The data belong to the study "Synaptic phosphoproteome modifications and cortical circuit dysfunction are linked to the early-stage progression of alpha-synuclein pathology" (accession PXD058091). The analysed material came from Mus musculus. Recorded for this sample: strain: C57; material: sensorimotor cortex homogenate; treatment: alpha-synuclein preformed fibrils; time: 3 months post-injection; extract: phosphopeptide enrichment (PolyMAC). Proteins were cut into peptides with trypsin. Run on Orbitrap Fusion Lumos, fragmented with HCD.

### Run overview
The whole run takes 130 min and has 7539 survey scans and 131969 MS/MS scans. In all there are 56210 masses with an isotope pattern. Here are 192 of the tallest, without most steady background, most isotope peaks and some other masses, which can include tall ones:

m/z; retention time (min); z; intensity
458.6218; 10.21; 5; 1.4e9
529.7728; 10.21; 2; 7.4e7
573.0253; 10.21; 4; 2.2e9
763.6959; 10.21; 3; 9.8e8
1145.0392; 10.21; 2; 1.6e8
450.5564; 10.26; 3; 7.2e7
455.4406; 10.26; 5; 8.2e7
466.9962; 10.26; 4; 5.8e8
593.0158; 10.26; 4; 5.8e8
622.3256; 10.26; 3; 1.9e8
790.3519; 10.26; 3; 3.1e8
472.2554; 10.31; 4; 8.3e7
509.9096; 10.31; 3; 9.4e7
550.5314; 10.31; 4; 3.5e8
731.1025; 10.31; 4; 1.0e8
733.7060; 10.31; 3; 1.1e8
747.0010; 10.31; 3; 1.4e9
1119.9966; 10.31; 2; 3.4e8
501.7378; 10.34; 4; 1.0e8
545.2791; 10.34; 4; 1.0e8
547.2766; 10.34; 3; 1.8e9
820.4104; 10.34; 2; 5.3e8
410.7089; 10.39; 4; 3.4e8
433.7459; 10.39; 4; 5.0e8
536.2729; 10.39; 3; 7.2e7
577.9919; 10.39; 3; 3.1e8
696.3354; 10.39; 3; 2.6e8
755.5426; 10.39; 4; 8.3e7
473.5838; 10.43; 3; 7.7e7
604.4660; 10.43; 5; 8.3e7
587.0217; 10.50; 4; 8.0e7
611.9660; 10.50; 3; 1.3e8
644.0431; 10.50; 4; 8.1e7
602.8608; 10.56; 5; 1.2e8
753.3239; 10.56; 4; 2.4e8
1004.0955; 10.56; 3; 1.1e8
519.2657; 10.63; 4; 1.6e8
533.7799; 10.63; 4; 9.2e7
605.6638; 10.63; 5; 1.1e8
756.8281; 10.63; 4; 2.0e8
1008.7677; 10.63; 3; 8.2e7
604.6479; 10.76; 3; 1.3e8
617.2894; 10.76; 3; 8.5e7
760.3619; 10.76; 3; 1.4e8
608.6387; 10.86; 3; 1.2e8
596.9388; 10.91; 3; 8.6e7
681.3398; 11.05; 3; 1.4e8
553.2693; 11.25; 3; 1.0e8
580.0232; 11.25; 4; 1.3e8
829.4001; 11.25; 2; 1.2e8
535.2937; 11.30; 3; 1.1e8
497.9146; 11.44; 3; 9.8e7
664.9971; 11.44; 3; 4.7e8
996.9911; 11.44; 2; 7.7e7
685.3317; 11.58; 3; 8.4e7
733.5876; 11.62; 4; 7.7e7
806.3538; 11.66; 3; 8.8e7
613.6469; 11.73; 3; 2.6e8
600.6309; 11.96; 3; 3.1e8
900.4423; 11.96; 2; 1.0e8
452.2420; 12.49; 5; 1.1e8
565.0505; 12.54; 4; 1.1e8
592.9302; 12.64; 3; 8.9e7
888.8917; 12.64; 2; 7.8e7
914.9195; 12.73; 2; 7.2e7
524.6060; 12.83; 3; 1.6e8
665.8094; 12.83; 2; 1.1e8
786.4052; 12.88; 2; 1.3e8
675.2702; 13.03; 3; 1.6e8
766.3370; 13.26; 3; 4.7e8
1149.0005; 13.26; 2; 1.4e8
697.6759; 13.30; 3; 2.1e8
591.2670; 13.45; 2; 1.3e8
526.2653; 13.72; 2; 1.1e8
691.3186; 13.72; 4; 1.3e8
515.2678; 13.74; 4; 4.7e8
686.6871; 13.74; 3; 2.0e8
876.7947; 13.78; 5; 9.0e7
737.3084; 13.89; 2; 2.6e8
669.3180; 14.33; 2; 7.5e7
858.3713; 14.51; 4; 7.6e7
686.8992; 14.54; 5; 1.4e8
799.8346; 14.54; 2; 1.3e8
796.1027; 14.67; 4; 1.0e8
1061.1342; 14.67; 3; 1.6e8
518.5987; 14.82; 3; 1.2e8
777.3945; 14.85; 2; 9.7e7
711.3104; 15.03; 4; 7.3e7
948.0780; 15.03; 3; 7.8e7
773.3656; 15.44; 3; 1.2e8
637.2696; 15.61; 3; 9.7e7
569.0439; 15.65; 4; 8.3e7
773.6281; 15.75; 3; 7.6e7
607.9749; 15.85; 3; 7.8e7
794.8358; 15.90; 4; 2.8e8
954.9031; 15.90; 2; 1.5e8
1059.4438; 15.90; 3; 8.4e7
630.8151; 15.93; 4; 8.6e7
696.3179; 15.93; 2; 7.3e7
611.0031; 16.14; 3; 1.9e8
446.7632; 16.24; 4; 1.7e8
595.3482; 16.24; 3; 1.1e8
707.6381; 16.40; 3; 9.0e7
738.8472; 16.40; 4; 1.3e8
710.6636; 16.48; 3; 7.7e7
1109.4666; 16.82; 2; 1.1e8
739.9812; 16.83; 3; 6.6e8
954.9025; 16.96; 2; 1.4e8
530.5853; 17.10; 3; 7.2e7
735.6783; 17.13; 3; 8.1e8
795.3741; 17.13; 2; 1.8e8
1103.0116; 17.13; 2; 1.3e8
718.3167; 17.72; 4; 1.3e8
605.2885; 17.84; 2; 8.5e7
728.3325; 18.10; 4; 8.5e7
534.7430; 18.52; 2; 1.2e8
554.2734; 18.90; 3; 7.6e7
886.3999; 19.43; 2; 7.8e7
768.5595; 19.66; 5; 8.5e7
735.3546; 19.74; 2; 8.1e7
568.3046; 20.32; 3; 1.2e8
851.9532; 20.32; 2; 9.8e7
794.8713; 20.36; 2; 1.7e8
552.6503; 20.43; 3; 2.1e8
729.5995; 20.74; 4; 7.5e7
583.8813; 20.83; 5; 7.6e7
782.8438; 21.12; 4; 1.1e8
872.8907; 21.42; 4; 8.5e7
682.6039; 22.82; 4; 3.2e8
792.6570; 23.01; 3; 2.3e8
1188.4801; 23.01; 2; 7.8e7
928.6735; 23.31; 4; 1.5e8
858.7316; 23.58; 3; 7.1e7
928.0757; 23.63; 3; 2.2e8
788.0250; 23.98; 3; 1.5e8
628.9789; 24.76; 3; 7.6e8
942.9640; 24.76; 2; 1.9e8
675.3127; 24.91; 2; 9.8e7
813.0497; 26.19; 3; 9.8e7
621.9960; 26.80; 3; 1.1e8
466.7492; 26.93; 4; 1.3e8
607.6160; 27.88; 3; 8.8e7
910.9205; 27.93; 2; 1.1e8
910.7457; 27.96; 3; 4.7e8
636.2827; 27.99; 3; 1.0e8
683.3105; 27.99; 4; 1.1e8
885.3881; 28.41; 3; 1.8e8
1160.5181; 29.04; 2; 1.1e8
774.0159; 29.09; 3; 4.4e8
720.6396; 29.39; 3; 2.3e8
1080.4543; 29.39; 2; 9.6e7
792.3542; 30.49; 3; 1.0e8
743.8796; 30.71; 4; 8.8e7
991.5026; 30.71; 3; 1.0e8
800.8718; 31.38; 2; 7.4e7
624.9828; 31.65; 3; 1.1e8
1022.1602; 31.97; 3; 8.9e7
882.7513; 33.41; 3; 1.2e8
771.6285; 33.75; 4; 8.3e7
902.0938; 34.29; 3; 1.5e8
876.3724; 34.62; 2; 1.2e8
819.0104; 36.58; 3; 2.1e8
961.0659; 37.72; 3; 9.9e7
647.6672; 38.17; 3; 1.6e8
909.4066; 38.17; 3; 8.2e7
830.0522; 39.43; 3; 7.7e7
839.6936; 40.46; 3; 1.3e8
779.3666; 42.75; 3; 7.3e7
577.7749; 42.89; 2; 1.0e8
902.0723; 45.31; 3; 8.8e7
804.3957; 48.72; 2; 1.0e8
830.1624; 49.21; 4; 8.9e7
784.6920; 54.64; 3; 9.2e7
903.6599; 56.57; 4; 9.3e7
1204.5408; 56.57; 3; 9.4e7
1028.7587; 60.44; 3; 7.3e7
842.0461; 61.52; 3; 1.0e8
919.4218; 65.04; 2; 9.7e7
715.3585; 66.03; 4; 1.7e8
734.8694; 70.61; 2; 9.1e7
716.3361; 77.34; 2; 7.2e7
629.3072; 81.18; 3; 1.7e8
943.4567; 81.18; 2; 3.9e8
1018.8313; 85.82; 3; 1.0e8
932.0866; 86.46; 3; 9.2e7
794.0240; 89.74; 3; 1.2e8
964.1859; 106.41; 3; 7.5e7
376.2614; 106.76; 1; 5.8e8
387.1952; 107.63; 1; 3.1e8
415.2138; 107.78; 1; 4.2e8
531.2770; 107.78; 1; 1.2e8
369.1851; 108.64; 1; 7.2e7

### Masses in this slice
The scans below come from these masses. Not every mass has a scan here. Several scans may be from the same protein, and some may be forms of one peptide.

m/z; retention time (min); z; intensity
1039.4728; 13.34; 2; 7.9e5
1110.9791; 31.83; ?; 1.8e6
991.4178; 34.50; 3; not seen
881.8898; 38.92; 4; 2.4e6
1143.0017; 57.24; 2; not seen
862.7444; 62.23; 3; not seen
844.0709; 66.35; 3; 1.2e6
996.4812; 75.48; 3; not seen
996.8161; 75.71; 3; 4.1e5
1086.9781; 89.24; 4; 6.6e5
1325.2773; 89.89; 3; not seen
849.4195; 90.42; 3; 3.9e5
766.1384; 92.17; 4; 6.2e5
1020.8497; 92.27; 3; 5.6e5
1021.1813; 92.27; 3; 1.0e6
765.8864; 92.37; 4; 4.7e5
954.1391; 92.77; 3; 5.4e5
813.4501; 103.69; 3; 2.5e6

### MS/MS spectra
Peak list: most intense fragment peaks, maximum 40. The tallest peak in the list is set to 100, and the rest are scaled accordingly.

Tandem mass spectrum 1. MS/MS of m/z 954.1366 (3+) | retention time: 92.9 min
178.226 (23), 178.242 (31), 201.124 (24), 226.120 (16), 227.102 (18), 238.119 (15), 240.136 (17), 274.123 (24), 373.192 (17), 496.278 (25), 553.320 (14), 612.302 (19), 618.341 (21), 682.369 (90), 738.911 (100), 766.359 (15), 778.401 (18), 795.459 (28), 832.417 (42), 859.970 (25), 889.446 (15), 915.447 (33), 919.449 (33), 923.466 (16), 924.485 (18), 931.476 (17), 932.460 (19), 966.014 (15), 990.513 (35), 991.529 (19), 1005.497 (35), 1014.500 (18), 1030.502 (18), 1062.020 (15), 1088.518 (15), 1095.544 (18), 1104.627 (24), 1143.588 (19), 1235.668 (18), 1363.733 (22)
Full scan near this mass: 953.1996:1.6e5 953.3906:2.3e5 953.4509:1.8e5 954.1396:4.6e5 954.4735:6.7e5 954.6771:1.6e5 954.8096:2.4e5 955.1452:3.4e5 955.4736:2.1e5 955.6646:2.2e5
Shortlist:
  IC[Carbamidomethyl]KPLHELIMQLLEET[Phospho]PEEKQTT | 0.99
Fragment annotation: 227.10 int(PE), 274.12 b2, 373.19 int(IMQ), 496.28 b8++, 612.30 int(PEEKQ), 618.34 b10++, 682.37 b11++, 738.91 b12++, 795.46 b13++, 832.42 y7, 859.97 b14++, 915.45 y8-H3PO4, 924.49 b15++, 966.01 b16-H3PO4++, 991.53 b8, 1104.63 b9, 1143.59 b19-H3PO4++, 1235.67 b10, 1363.73 b11

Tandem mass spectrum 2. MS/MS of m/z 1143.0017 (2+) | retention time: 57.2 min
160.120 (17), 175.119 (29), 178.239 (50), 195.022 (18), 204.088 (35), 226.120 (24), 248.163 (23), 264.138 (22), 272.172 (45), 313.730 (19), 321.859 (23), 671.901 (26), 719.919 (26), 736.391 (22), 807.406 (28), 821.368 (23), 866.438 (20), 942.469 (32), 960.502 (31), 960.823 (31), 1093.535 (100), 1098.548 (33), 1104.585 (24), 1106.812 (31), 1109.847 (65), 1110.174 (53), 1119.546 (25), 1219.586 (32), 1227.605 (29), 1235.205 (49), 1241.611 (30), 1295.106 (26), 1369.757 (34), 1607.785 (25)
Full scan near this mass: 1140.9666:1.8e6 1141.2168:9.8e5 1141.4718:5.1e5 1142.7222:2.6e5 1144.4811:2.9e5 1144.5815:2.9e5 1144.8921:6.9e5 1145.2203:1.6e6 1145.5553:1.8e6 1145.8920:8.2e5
Shortlist: no reliable match

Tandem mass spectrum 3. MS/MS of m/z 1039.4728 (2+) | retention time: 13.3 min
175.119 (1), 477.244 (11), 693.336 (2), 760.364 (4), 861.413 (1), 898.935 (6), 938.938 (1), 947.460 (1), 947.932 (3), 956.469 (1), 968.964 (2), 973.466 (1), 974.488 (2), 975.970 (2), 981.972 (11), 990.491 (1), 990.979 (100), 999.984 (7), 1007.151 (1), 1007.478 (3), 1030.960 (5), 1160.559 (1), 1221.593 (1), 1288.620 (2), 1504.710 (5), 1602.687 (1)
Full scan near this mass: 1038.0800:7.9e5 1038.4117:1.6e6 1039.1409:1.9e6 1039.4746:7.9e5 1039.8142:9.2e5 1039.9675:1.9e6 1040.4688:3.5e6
Shortlist:
  S[Phospho]PPREGSQGELTPANSQSR | 0.35
  SPPREGS[Phospho]QGELTPANSQSR | 0.15
  SPPREGSQGELT[Phospho]PANSQSR | 0.10
The site of the modification is ambiguous.
Fragment annotation, taking the likeliest candidate: 175.12 y1, 477.24 y4, 693.34 b7-H3PO4, 898.94 y17-NH3++, 947.46 y18-NH3++, 956.47 y9-NH3, 990.49 p-H3PO4++, 1030.96 p-NH3++, 1221.59 b12-H3PO4

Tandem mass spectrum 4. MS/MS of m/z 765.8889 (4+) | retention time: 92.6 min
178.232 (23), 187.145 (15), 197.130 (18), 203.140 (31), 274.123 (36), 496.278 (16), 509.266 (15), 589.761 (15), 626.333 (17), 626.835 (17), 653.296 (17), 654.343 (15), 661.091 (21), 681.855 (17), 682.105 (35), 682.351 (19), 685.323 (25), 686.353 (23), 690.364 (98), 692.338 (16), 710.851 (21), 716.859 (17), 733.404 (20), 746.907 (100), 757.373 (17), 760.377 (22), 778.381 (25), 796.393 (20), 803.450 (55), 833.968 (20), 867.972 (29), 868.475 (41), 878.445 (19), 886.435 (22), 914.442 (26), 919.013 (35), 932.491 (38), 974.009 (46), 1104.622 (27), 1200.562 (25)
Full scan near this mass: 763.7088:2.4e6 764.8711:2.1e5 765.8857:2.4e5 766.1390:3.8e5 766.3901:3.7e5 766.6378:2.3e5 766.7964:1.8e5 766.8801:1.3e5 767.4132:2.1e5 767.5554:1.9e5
Against scan 1, this peptide measures about 200.14 Da heavier. The peaks in common include that scan's b2, b8++ and b9.
Shortlist:
  IC[Carbamidomethyl]KPLHELIM[Oxidation]QLLEET[Phospho]PEEKQTTIA | 0.80
  IC[Carbamidomethyl]KPLHELIM[Oxidation]QLLEETPEEKQT[Phospho]TIA | 0.10
  IC[Carbamidomethyl]KPLHELIM[Oxidation]QLLEETPEEKQTT[Phospho]IA | 0.10
The site of the modification is ambiguous.
Fragment annotation, taking the likeliest candidate: 203.14 y2, 274.12 b2, 496.28 b8++, 626.33 b10++, 626.84 b10++ isotope, 681.86 b11-NH3++, 682.35 b11-NH3++ isotope, 690.36 b11++, 746.91 b12++, 803.45 b13++, 867.97 b14++, 868.48 b14++ isotope, 932.49 b15++, 974.01 b16-H3PO4++, 1104.62 b9, 1200.56 b19++

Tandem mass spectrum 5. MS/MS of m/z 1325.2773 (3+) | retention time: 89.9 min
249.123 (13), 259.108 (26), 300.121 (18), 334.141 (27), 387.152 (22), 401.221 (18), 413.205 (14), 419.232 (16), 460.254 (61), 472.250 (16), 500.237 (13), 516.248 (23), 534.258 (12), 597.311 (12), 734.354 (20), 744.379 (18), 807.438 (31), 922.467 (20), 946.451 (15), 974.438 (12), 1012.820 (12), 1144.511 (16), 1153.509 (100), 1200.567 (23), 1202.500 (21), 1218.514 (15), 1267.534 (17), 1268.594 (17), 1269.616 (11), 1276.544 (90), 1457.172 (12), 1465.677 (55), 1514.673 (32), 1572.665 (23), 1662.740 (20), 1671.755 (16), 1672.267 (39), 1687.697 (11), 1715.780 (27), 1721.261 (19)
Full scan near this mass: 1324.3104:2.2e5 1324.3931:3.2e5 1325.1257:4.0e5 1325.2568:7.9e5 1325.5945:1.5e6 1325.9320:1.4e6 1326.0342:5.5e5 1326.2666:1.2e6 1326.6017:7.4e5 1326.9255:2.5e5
Shortlist:
  EFGISPSDIPFSQGGGSRPDLS[Phospho]PSYDYDDFSPSITR | 0.40
  EFGISPSDIPFS[Phospho]QGGGSRPDLSPSYDYDDFSPSITR | 0.10
  EFGISPSDIPFSQGGGS[Phospho]RPDLSPSYDYDDFSPSITR | 0.10
The site of the modification is ambiguous.
Fragment annotation, taking the likeliest candidate: 249.12 a2, 259.11 b2-H2O, 300.12 int(PSD), 334.14 b3, 387.15 int(SPSD), 413.21 int(PSDI), 516.25 b5-H2O, 534.26 b5, 807.44 y7, 922.47 y8, 946.45 b9, 1200.57 y10, 1276.54 y23-NH3++, 1465.68 y27-H3PO4++, 1514.67 y27++, 1662.74 y14, 1671.76 y31-H3PO4++, 1672.27 y31-H3PO4++ isotope

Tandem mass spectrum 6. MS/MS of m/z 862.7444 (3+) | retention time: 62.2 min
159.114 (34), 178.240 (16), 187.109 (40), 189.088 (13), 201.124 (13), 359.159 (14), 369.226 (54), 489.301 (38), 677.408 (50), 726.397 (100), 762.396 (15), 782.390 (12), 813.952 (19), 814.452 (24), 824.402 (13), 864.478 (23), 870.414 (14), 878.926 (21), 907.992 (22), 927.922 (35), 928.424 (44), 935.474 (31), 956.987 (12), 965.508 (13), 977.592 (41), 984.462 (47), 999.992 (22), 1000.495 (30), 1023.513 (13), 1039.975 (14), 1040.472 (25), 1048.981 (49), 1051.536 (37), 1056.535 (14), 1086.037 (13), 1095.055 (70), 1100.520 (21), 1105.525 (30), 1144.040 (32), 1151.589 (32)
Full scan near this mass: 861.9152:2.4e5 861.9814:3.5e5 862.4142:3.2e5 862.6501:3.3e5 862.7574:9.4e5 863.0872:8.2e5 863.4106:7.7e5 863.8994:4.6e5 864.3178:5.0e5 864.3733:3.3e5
Shortlist:
  TSSTLEIDTEDLISTSSRNS[Phospho]PPR | 0.45
  TSSTLEIDTEDLIS[Phospho]TSSRNSPPR | 0.15
  TSSTLEIDTEDLISTSS[Phospho]RNSPPR | 0.10
  TSSTLEIDTEDLISTS[Phospho]SRNSPPR | 0.10
The site of the modification is ambiguous.
Fragment annotation, taking the likeliest candidate: 189.09 b2, 359.16 b4-H2O, 369.23 y3, 878.93 y16-H3PO4++, 927.92 y16++, 928.42 y16++ isotope, 935.47 y17-H3PO4++, 984.46 y17++, 999.99 y18-H3PO4++, 1000.50 y18-H3PO4++ isotope, 1039.98 y18-H2O++, 1040.47 y18-NH3++, 1048.98 y18++, 1056.54 y19-H3PO4++, 1105.53 y19++

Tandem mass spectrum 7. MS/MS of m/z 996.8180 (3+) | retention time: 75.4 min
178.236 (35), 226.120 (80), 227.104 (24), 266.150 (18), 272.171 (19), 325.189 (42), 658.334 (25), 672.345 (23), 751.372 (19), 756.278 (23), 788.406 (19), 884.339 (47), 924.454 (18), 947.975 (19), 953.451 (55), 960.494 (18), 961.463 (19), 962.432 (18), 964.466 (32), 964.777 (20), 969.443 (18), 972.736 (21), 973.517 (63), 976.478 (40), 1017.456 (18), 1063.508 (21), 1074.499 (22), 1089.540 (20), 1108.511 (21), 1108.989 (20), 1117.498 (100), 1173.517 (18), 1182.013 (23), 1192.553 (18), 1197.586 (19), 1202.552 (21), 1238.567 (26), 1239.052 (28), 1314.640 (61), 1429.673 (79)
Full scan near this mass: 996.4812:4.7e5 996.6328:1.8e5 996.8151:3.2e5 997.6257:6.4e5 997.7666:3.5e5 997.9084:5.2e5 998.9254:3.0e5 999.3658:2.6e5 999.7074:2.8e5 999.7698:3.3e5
Shortlist:
  KASKGAGTSLDYS[Phospho]LVDPEDPC[Carbamidomethyl]ILDISR as its M+1 isotope | 0.20
  KASKGAGTS[Phospho]LDYSLVDPEDPC[Carbamidomethyl]ILDISR as its M+1 isotope | 0.15
  KAS[Phospho]KGAGTSLDYSLVDPEDPC[Carbamidomethyl]ILDISR as its M+1 isotope | 0.15
  KASKGAGT[Phospho]SLDYSLVDPEDPC[Carbamidomethyl]ILDISR as its M+1 isotope | 0.10
The site of the modification is ambiguous.
Fragment annotation, taking the likeliest candidate: 272.17 b6++, 788.41 b16-H3PO4++, 973.52 y8, 1314.64 y11, 1429.67 y12

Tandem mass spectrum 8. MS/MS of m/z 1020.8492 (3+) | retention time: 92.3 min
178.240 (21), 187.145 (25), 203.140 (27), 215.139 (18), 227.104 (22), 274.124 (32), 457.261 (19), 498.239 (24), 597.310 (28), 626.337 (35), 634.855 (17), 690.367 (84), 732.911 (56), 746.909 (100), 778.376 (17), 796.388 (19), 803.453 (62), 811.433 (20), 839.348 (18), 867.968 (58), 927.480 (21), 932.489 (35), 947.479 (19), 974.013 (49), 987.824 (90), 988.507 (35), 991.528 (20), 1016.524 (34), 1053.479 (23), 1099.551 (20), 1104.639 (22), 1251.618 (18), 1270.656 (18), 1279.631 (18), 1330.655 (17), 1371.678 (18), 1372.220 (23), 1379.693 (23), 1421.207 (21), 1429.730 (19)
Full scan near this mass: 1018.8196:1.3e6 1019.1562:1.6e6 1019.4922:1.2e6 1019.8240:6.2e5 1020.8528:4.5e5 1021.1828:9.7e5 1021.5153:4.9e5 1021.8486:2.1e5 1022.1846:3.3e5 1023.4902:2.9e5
Relative to scan 1, the neutral mass is about 200.14 Da heavier. The peaks in common include that scan's b2, b8 and b9.
Shortlist:
  IC[Carbamidomethyl]KPLHELIM[Oxidation]QLLEET[Phospho]PEEKQTTIA | 0.98
Fragment annotation: 187.15 int(TI-CO), 203.14 y2, 215.14 int(TI), 227.10 int(PE), 274.12 b2, 626.34 b10++, 690.37 b11++, 746.91 b12++, 803.45 b13++, 867.97 b14++, 932.49 b15++, 974.01 b16-H3PO4++, 991.53 b8, 1016.52 y9, 1099.55 y10-H3PO4, 1104.64 b9

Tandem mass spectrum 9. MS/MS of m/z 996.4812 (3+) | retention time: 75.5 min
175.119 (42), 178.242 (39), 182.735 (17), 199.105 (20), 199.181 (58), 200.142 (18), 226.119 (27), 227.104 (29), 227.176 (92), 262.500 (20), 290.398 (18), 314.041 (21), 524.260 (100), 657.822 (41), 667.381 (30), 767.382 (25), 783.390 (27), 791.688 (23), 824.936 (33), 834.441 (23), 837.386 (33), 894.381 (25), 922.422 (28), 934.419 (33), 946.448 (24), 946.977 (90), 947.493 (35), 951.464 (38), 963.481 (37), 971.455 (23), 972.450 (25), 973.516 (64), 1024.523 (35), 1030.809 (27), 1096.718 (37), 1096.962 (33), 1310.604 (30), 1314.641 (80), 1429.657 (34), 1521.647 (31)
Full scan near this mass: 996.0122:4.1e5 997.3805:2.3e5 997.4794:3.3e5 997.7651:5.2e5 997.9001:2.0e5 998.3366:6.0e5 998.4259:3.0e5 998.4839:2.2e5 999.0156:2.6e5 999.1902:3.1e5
Shortlist:
  KASKGAGTSLDY[Phospho]SLVDPEDPC[Carbamidomethyl]ILDISR | 0.25
  KASKGAGTSLDYS[Phospho]LVDPEDPC[Carbamidomethyl]ILDISR | 0.10
  KASKGAGTS[Phospho]LDYSLVDPEDPC[Carbamidomethyl]ILDISR | 0.10
  KAS[Phospho]KGAGTSLDYSLVDPEDPC[Carbamidomethyl]ILDISR | 0.10
The site of the modification is ambiguous.
Fragment annotation, taking the likeliest candidate: 175.12 y1, 200.14 b2, 657.82 y11++, 837.39 b16++, 973.52 y8, 1314.64 y11, 1429.66 y12

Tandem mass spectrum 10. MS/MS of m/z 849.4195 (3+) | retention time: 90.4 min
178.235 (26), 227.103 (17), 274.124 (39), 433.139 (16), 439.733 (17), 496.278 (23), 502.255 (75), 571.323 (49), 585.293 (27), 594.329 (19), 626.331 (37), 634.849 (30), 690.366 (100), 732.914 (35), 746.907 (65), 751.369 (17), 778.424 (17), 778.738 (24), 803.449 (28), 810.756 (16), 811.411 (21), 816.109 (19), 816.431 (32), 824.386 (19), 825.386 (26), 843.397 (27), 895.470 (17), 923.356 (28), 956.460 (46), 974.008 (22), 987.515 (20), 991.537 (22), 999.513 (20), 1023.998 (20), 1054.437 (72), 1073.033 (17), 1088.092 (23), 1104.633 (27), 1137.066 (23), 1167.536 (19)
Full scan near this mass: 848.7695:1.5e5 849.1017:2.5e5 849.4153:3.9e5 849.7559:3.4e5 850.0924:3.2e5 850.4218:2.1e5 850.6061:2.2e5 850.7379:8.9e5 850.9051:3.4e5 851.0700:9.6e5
Relative to scan 8, the neutral mass is about 514.29 Da lighter. Recurring here: that scan's b2, b8, b9, b10++, b11++, b12++ and b13++.
Shortlist:
  IC[Carbamidomethyl]KPLHELIM[Oxidation]QLLEET[Phospho]PEEK | 0.99
Fragment annotation: 227.10 int(PE), 274.12 b2, 439.73 b7++, 496.28 b8++, 502.26 y4, 585.29 y5-H3PO4, 626.33 b10++, 690.37 b11++, 746.91 b12++, 803.45 b13++, 923.36 y7-H2O, 956.46 y8-H3PO4, 974.01 b16-H3PO4++, 991.54 b8, 1054.44 y8, 1073.03 y17++, 1088.09 y18-H3PO4++, 1104.63 b9, 1137.07 y18++, 1167.54 y9

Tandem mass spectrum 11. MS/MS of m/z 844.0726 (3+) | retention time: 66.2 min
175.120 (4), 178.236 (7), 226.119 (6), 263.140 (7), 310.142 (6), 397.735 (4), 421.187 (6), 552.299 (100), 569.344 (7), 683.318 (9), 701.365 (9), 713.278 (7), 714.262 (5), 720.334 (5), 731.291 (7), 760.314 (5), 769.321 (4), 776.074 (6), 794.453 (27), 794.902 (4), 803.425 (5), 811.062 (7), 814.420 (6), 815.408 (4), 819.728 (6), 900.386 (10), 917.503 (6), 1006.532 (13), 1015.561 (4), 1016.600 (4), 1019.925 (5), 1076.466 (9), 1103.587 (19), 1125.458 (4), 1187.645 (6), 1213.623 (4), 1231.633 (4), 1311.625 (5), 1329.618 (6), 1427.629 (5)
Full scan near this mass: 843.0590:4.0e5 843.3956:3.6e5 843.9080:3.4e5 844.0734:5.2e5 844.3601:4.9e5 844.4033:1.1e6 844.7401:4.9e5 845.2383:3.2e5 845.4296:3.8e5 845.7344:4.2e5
Shortlist:
  GAPAPS[Phospho]PPTS[Phospho]PPPLPPDPQPSPLR | 0.75
  GAPAPSPPT[Phospho]S[Phospho]PPPLPPDPQPSPLR | 0.10
  GAPAPS[Phospho]PPT[Phospho]SPPPLPPDPQPSPLR | 0.05
The site of the modification is ambiguous.
Fragment annotation, taking the likeliest candidate: 175.12 y1, 226.12 b3, 310.14 int(PPD), 397.74 y7++, 552.30 y10++, 569.34 y5, 794.45 y7, 1006.53 y9, 1103.59 y10, 1329.62 b14-H3PO4

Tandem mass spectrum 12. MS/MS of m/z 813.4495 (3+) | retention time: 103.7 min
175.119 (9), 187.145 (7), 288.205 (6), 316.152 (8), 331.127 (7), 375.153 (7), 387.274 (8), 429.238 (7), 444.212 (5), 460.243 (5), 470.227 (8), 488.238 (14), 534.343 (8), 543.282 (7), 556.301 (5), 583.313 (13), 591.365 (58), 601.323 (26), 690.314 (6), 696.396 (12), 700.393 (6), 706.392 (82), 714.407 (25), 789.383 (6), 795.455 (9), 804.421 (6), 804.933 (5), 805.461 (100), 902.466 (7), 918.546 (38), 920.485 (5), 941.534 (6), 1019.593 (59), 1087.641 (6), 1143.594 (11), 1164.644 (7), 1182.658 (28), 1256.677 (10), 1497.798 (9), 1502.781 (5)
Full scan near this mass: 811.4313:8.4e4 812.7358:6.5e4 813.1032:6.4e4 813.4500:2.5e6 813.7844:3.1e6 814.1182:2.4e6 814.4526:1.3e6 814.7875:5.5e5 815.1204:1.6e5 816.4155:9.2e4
Shortlist: not identified

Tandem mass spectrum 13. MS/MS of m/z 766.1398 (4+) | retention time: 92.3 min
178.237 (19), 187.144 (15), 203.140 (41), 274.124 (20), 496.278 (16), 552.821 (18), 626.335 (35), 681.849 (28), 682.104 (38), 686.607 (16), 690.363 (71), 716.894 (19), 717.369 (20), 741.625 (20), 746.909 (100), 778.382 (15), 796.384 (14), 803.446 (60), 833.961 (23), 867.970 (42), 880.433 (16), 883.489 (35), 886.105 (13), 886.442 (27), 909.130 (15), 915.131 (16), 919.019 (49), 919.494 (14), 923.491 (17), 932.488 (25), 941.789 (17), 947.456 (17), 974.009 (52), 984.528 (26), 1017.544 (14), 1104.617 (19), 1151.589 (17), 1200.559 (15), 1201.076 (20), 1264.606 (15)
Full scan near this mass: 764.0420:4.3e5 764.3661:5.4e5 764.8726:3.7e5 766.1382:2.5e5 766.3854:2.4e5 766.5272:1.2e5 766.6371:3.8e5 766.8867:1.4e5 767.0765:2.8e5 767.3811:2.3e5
Shortlist:
  IC[Carbamidomethyl]KPLHELIM[Oxidation]QLLEET[Phospho]PEEKQTTIA as its M+1 isotope | 0.90
Fragment annotation: 203.14 y2, 274.12 b2, 496.28 b8++, 552.82 b9++, 626.34 b10++, 681.85 b11-NH3++, 690.36 b11++, 746.91 b12++, 803.45 b13++, 867.97 b14++, 886.11 b21+++, 886.44 b21+++ isotope, 923.49 b15-H2O++, 932.49 b15++, 974.01 b16-H3PO4++, 1104.62 b9, 1151.59 b19-H3PO4++, 1200.56 b19++, 1264.61 b20++

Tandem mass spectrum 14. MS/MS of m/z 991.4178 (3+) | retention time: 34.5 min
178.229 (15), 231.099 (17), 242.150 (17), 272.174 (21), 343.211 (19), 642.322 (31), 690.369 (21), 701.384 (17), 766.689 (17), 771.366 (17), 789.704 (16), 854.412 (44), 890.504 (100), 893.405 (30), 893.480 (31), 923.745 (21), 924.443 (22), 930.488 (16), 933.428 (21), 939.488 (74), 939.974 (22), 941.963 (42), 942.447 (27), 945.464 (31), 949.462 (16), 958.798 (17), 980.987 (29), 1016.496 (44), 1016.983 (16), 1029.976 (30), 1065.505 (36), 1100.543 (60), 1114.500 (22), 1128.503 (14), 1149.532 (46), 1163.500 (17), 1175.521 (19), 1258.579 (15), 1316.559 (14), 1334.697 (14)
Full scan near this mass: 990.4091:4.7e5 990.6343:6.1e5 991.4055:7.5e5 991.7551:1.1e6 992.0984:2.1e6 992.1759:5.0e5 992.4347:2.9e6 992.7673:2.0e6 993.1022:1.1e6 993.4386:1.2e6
Shortlist:
  AAS[Phospho]ETESLDQGSEPSQVSSETEPSDPAR as its M+1 isotope | 0.10
  AASETES[Phospho]LDQGSEPSQVSSETEPSDPAR as its M+1 isotope | 0.10
  AASET[Phospho]ESLDQGSEPSQVSSETEPSDPAR as its M+1 isotope | 0.05
  AASETESLDQGSEPS[Phospho]QVSSETEPSDPAR as its M+1 isotope | 0.05
The site of the modification is ambiguous.
Fragment annotation, taking the likeliest candidate: 343.21 y3, 642.32 y6, 771.37 y7, 854.41 y8-H2O, 893.41 y17-NH3++, 1175.52 y11

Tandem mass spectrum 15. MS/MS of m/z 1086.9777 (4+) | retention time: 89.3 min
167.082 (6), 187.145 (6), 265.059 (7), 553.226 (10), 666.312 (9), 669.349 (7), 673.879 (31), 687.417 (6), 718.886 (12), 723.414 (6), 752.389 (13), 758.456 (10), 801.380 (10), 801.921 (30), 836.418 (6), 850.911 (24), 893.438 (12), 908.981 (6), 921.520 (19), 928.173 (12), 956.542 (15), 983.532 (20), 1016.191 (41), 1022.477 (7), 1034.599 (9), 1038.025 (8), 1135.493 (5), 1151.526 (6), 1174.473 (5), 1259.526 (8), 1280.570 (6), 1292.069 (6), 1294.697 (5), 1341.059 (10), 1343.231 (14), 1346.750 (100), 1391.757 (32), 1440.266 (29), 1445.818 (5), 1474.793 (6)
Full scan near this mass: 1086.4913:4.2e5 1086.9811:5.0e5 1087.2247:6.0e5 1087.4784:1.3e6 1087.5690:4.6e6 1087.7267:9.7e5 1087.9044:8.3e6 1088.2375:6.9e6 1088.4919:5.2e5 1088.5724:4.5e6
Shortlist:
  LNAMLHIDS[Phospho]DEEDHEFQQDLGYPSSLEEEGGLIMC[Carbamidomethyl]SR | 0.90
Fragment annotation: 553.23 y4, 666.31 y5, 836.42 y7, 893.44 y8, 1022.48 y9, 1151.53 y10, 1174.47 b19++, 1259.53 b21++, 1280.57 y11, 1292.07 b22-H3PO4++, 1341.06 b22++

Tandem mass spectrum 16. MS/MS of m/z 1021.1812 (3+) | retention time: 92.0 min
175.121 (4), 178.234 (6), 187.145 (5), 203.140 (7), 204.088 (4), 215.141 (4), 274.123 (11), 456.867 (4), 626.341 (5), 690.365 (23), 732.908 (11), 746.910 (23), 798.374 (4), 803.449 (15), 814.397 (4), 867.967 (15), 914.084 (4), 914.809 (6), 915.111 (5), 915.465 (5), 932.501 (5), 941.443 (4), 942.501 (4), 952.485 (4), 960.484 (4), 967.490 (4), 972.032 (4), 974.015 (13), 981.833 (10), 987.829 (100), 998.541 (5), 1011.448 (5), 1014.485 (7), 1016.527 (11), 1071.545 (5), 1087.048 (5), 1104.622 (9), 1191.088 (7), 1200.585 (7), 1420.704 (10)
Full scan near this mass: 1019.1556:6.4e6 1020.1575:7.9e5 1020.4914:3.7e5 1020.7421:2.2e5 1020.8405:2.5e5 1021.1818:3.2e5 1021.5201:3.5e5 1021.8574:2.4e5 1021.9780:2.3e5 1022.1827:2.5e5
Shortlist:
  IC[Carbamidomethyl]KPLHELIM[Oxidation]QLLEET[Phospho]PEEKQTTIA as its M+1 isotope | 0.99
Fragment annotation: 187.15 int(TI-CO), 203.14 y2, 215.14 int(TI), 274.12 b2, 626.34 b10++, 690.37 b11++, 746.91 b12++, 803.45 b13++, 867.97 b14++, 932.50 b15++, 974.02 b16-H3PO4++, 1014.49 b16-NH3++, 1016.53 y9, 1087.05 b18-H3PO4++, 1104.62 b9, 1200.59 b19++, 1420.70 b23-H2O++

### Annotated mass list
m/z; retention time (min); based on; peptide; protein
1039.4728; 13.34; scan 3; S[Phospho]PPREGSQGELTPANSQSR (only a guess); Gps1, if the peptide is right
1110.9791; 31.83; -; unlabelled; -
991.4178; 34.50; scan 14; AAS[Phospho]ETESLDQGSEPSQVSSETEPSDPAR as its M+1 isotope (only a guess); Hecw2, if the peptide is right
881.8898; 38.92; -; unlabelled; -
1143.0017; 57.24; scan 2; unlabelled; -
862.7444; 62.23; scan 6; TSSTLEIDTEDLISTSSRNS[Phospho]PPR (only a guess); Hecw2, if the peptide is right
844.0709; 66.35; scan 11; GAPAPS[Phospho]PPTS[Phospho]PPPLPPDPQPSPLR (site uncertain); Iqsec3
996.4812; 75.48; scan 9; KASKGAGTSLDY[Phospho]SLVDPEDPC[Carbamidomethyl]ILDISR (only a guess); Klhdc7a, if the peptide is right
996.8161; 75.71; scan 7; KASKGAGTSLDYS[Phospho]LVDPEDPC[Carbamidomethyl]ILDISR as its M+1 isotope (only a guess); Klhdc7a, if the peptide is right
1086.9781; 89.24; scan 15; LNAMLHIDS[Phospho]DEEDHEFQQDLGYPSSLEEEGGLIMC[Carbamidomethyl]SR; Hecw2
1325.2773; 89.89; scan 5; EFGISPSDIPFSQGGGSRPDLS[Phospho]PSYDYDDFSPSITR (only a guess); Kif2a, if the peptide is right
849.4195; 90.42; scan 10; IC[Carbamidomethyl]KPLHELIM[Oxidation]QLLEET[Phospho]PEEK; Pafah1b2
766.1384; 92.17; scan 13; IC[Carbamidomethyl]KPLHELIM[Oxidation]QLLEET[Phospho]PEEKQTTIA as its M+1 isotope; Pafah1b2
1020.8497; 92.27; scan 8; IC[Carbamidomethyl]KPLHELIM[Oxidation]QLLEET[Phospho]PEEKQTTIA; Pafah1b2
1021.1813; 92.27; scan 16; IC[Carbamidomethyl]KPLHELIM[Oxidation]QLLEET[Phospho]PEEKQTTIA as its M+1 isotope; Pafah1b2
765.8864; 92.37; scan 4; IC[Carbamidomethyl]KPLHELIM[Oxidation]QLLEET[Phospho]PEEKQTTIA (site uncertain); Pafah1b2
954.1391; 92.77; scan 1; IC[Carbamidomethyl]KPLHELIMQLLEET[Phospho]PEEKQTT; Pafah1b2
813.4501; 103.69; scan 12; unlabelled; -

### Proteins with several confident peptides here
- Scans 1, 4, 8, 10, 13 and 16: 3 peptides of Platelet-activating factor acetylhydrolase IB subunit alpha2 (Pafah1b2, Q61206). These scans cover residues 205-229 of its 229 residues.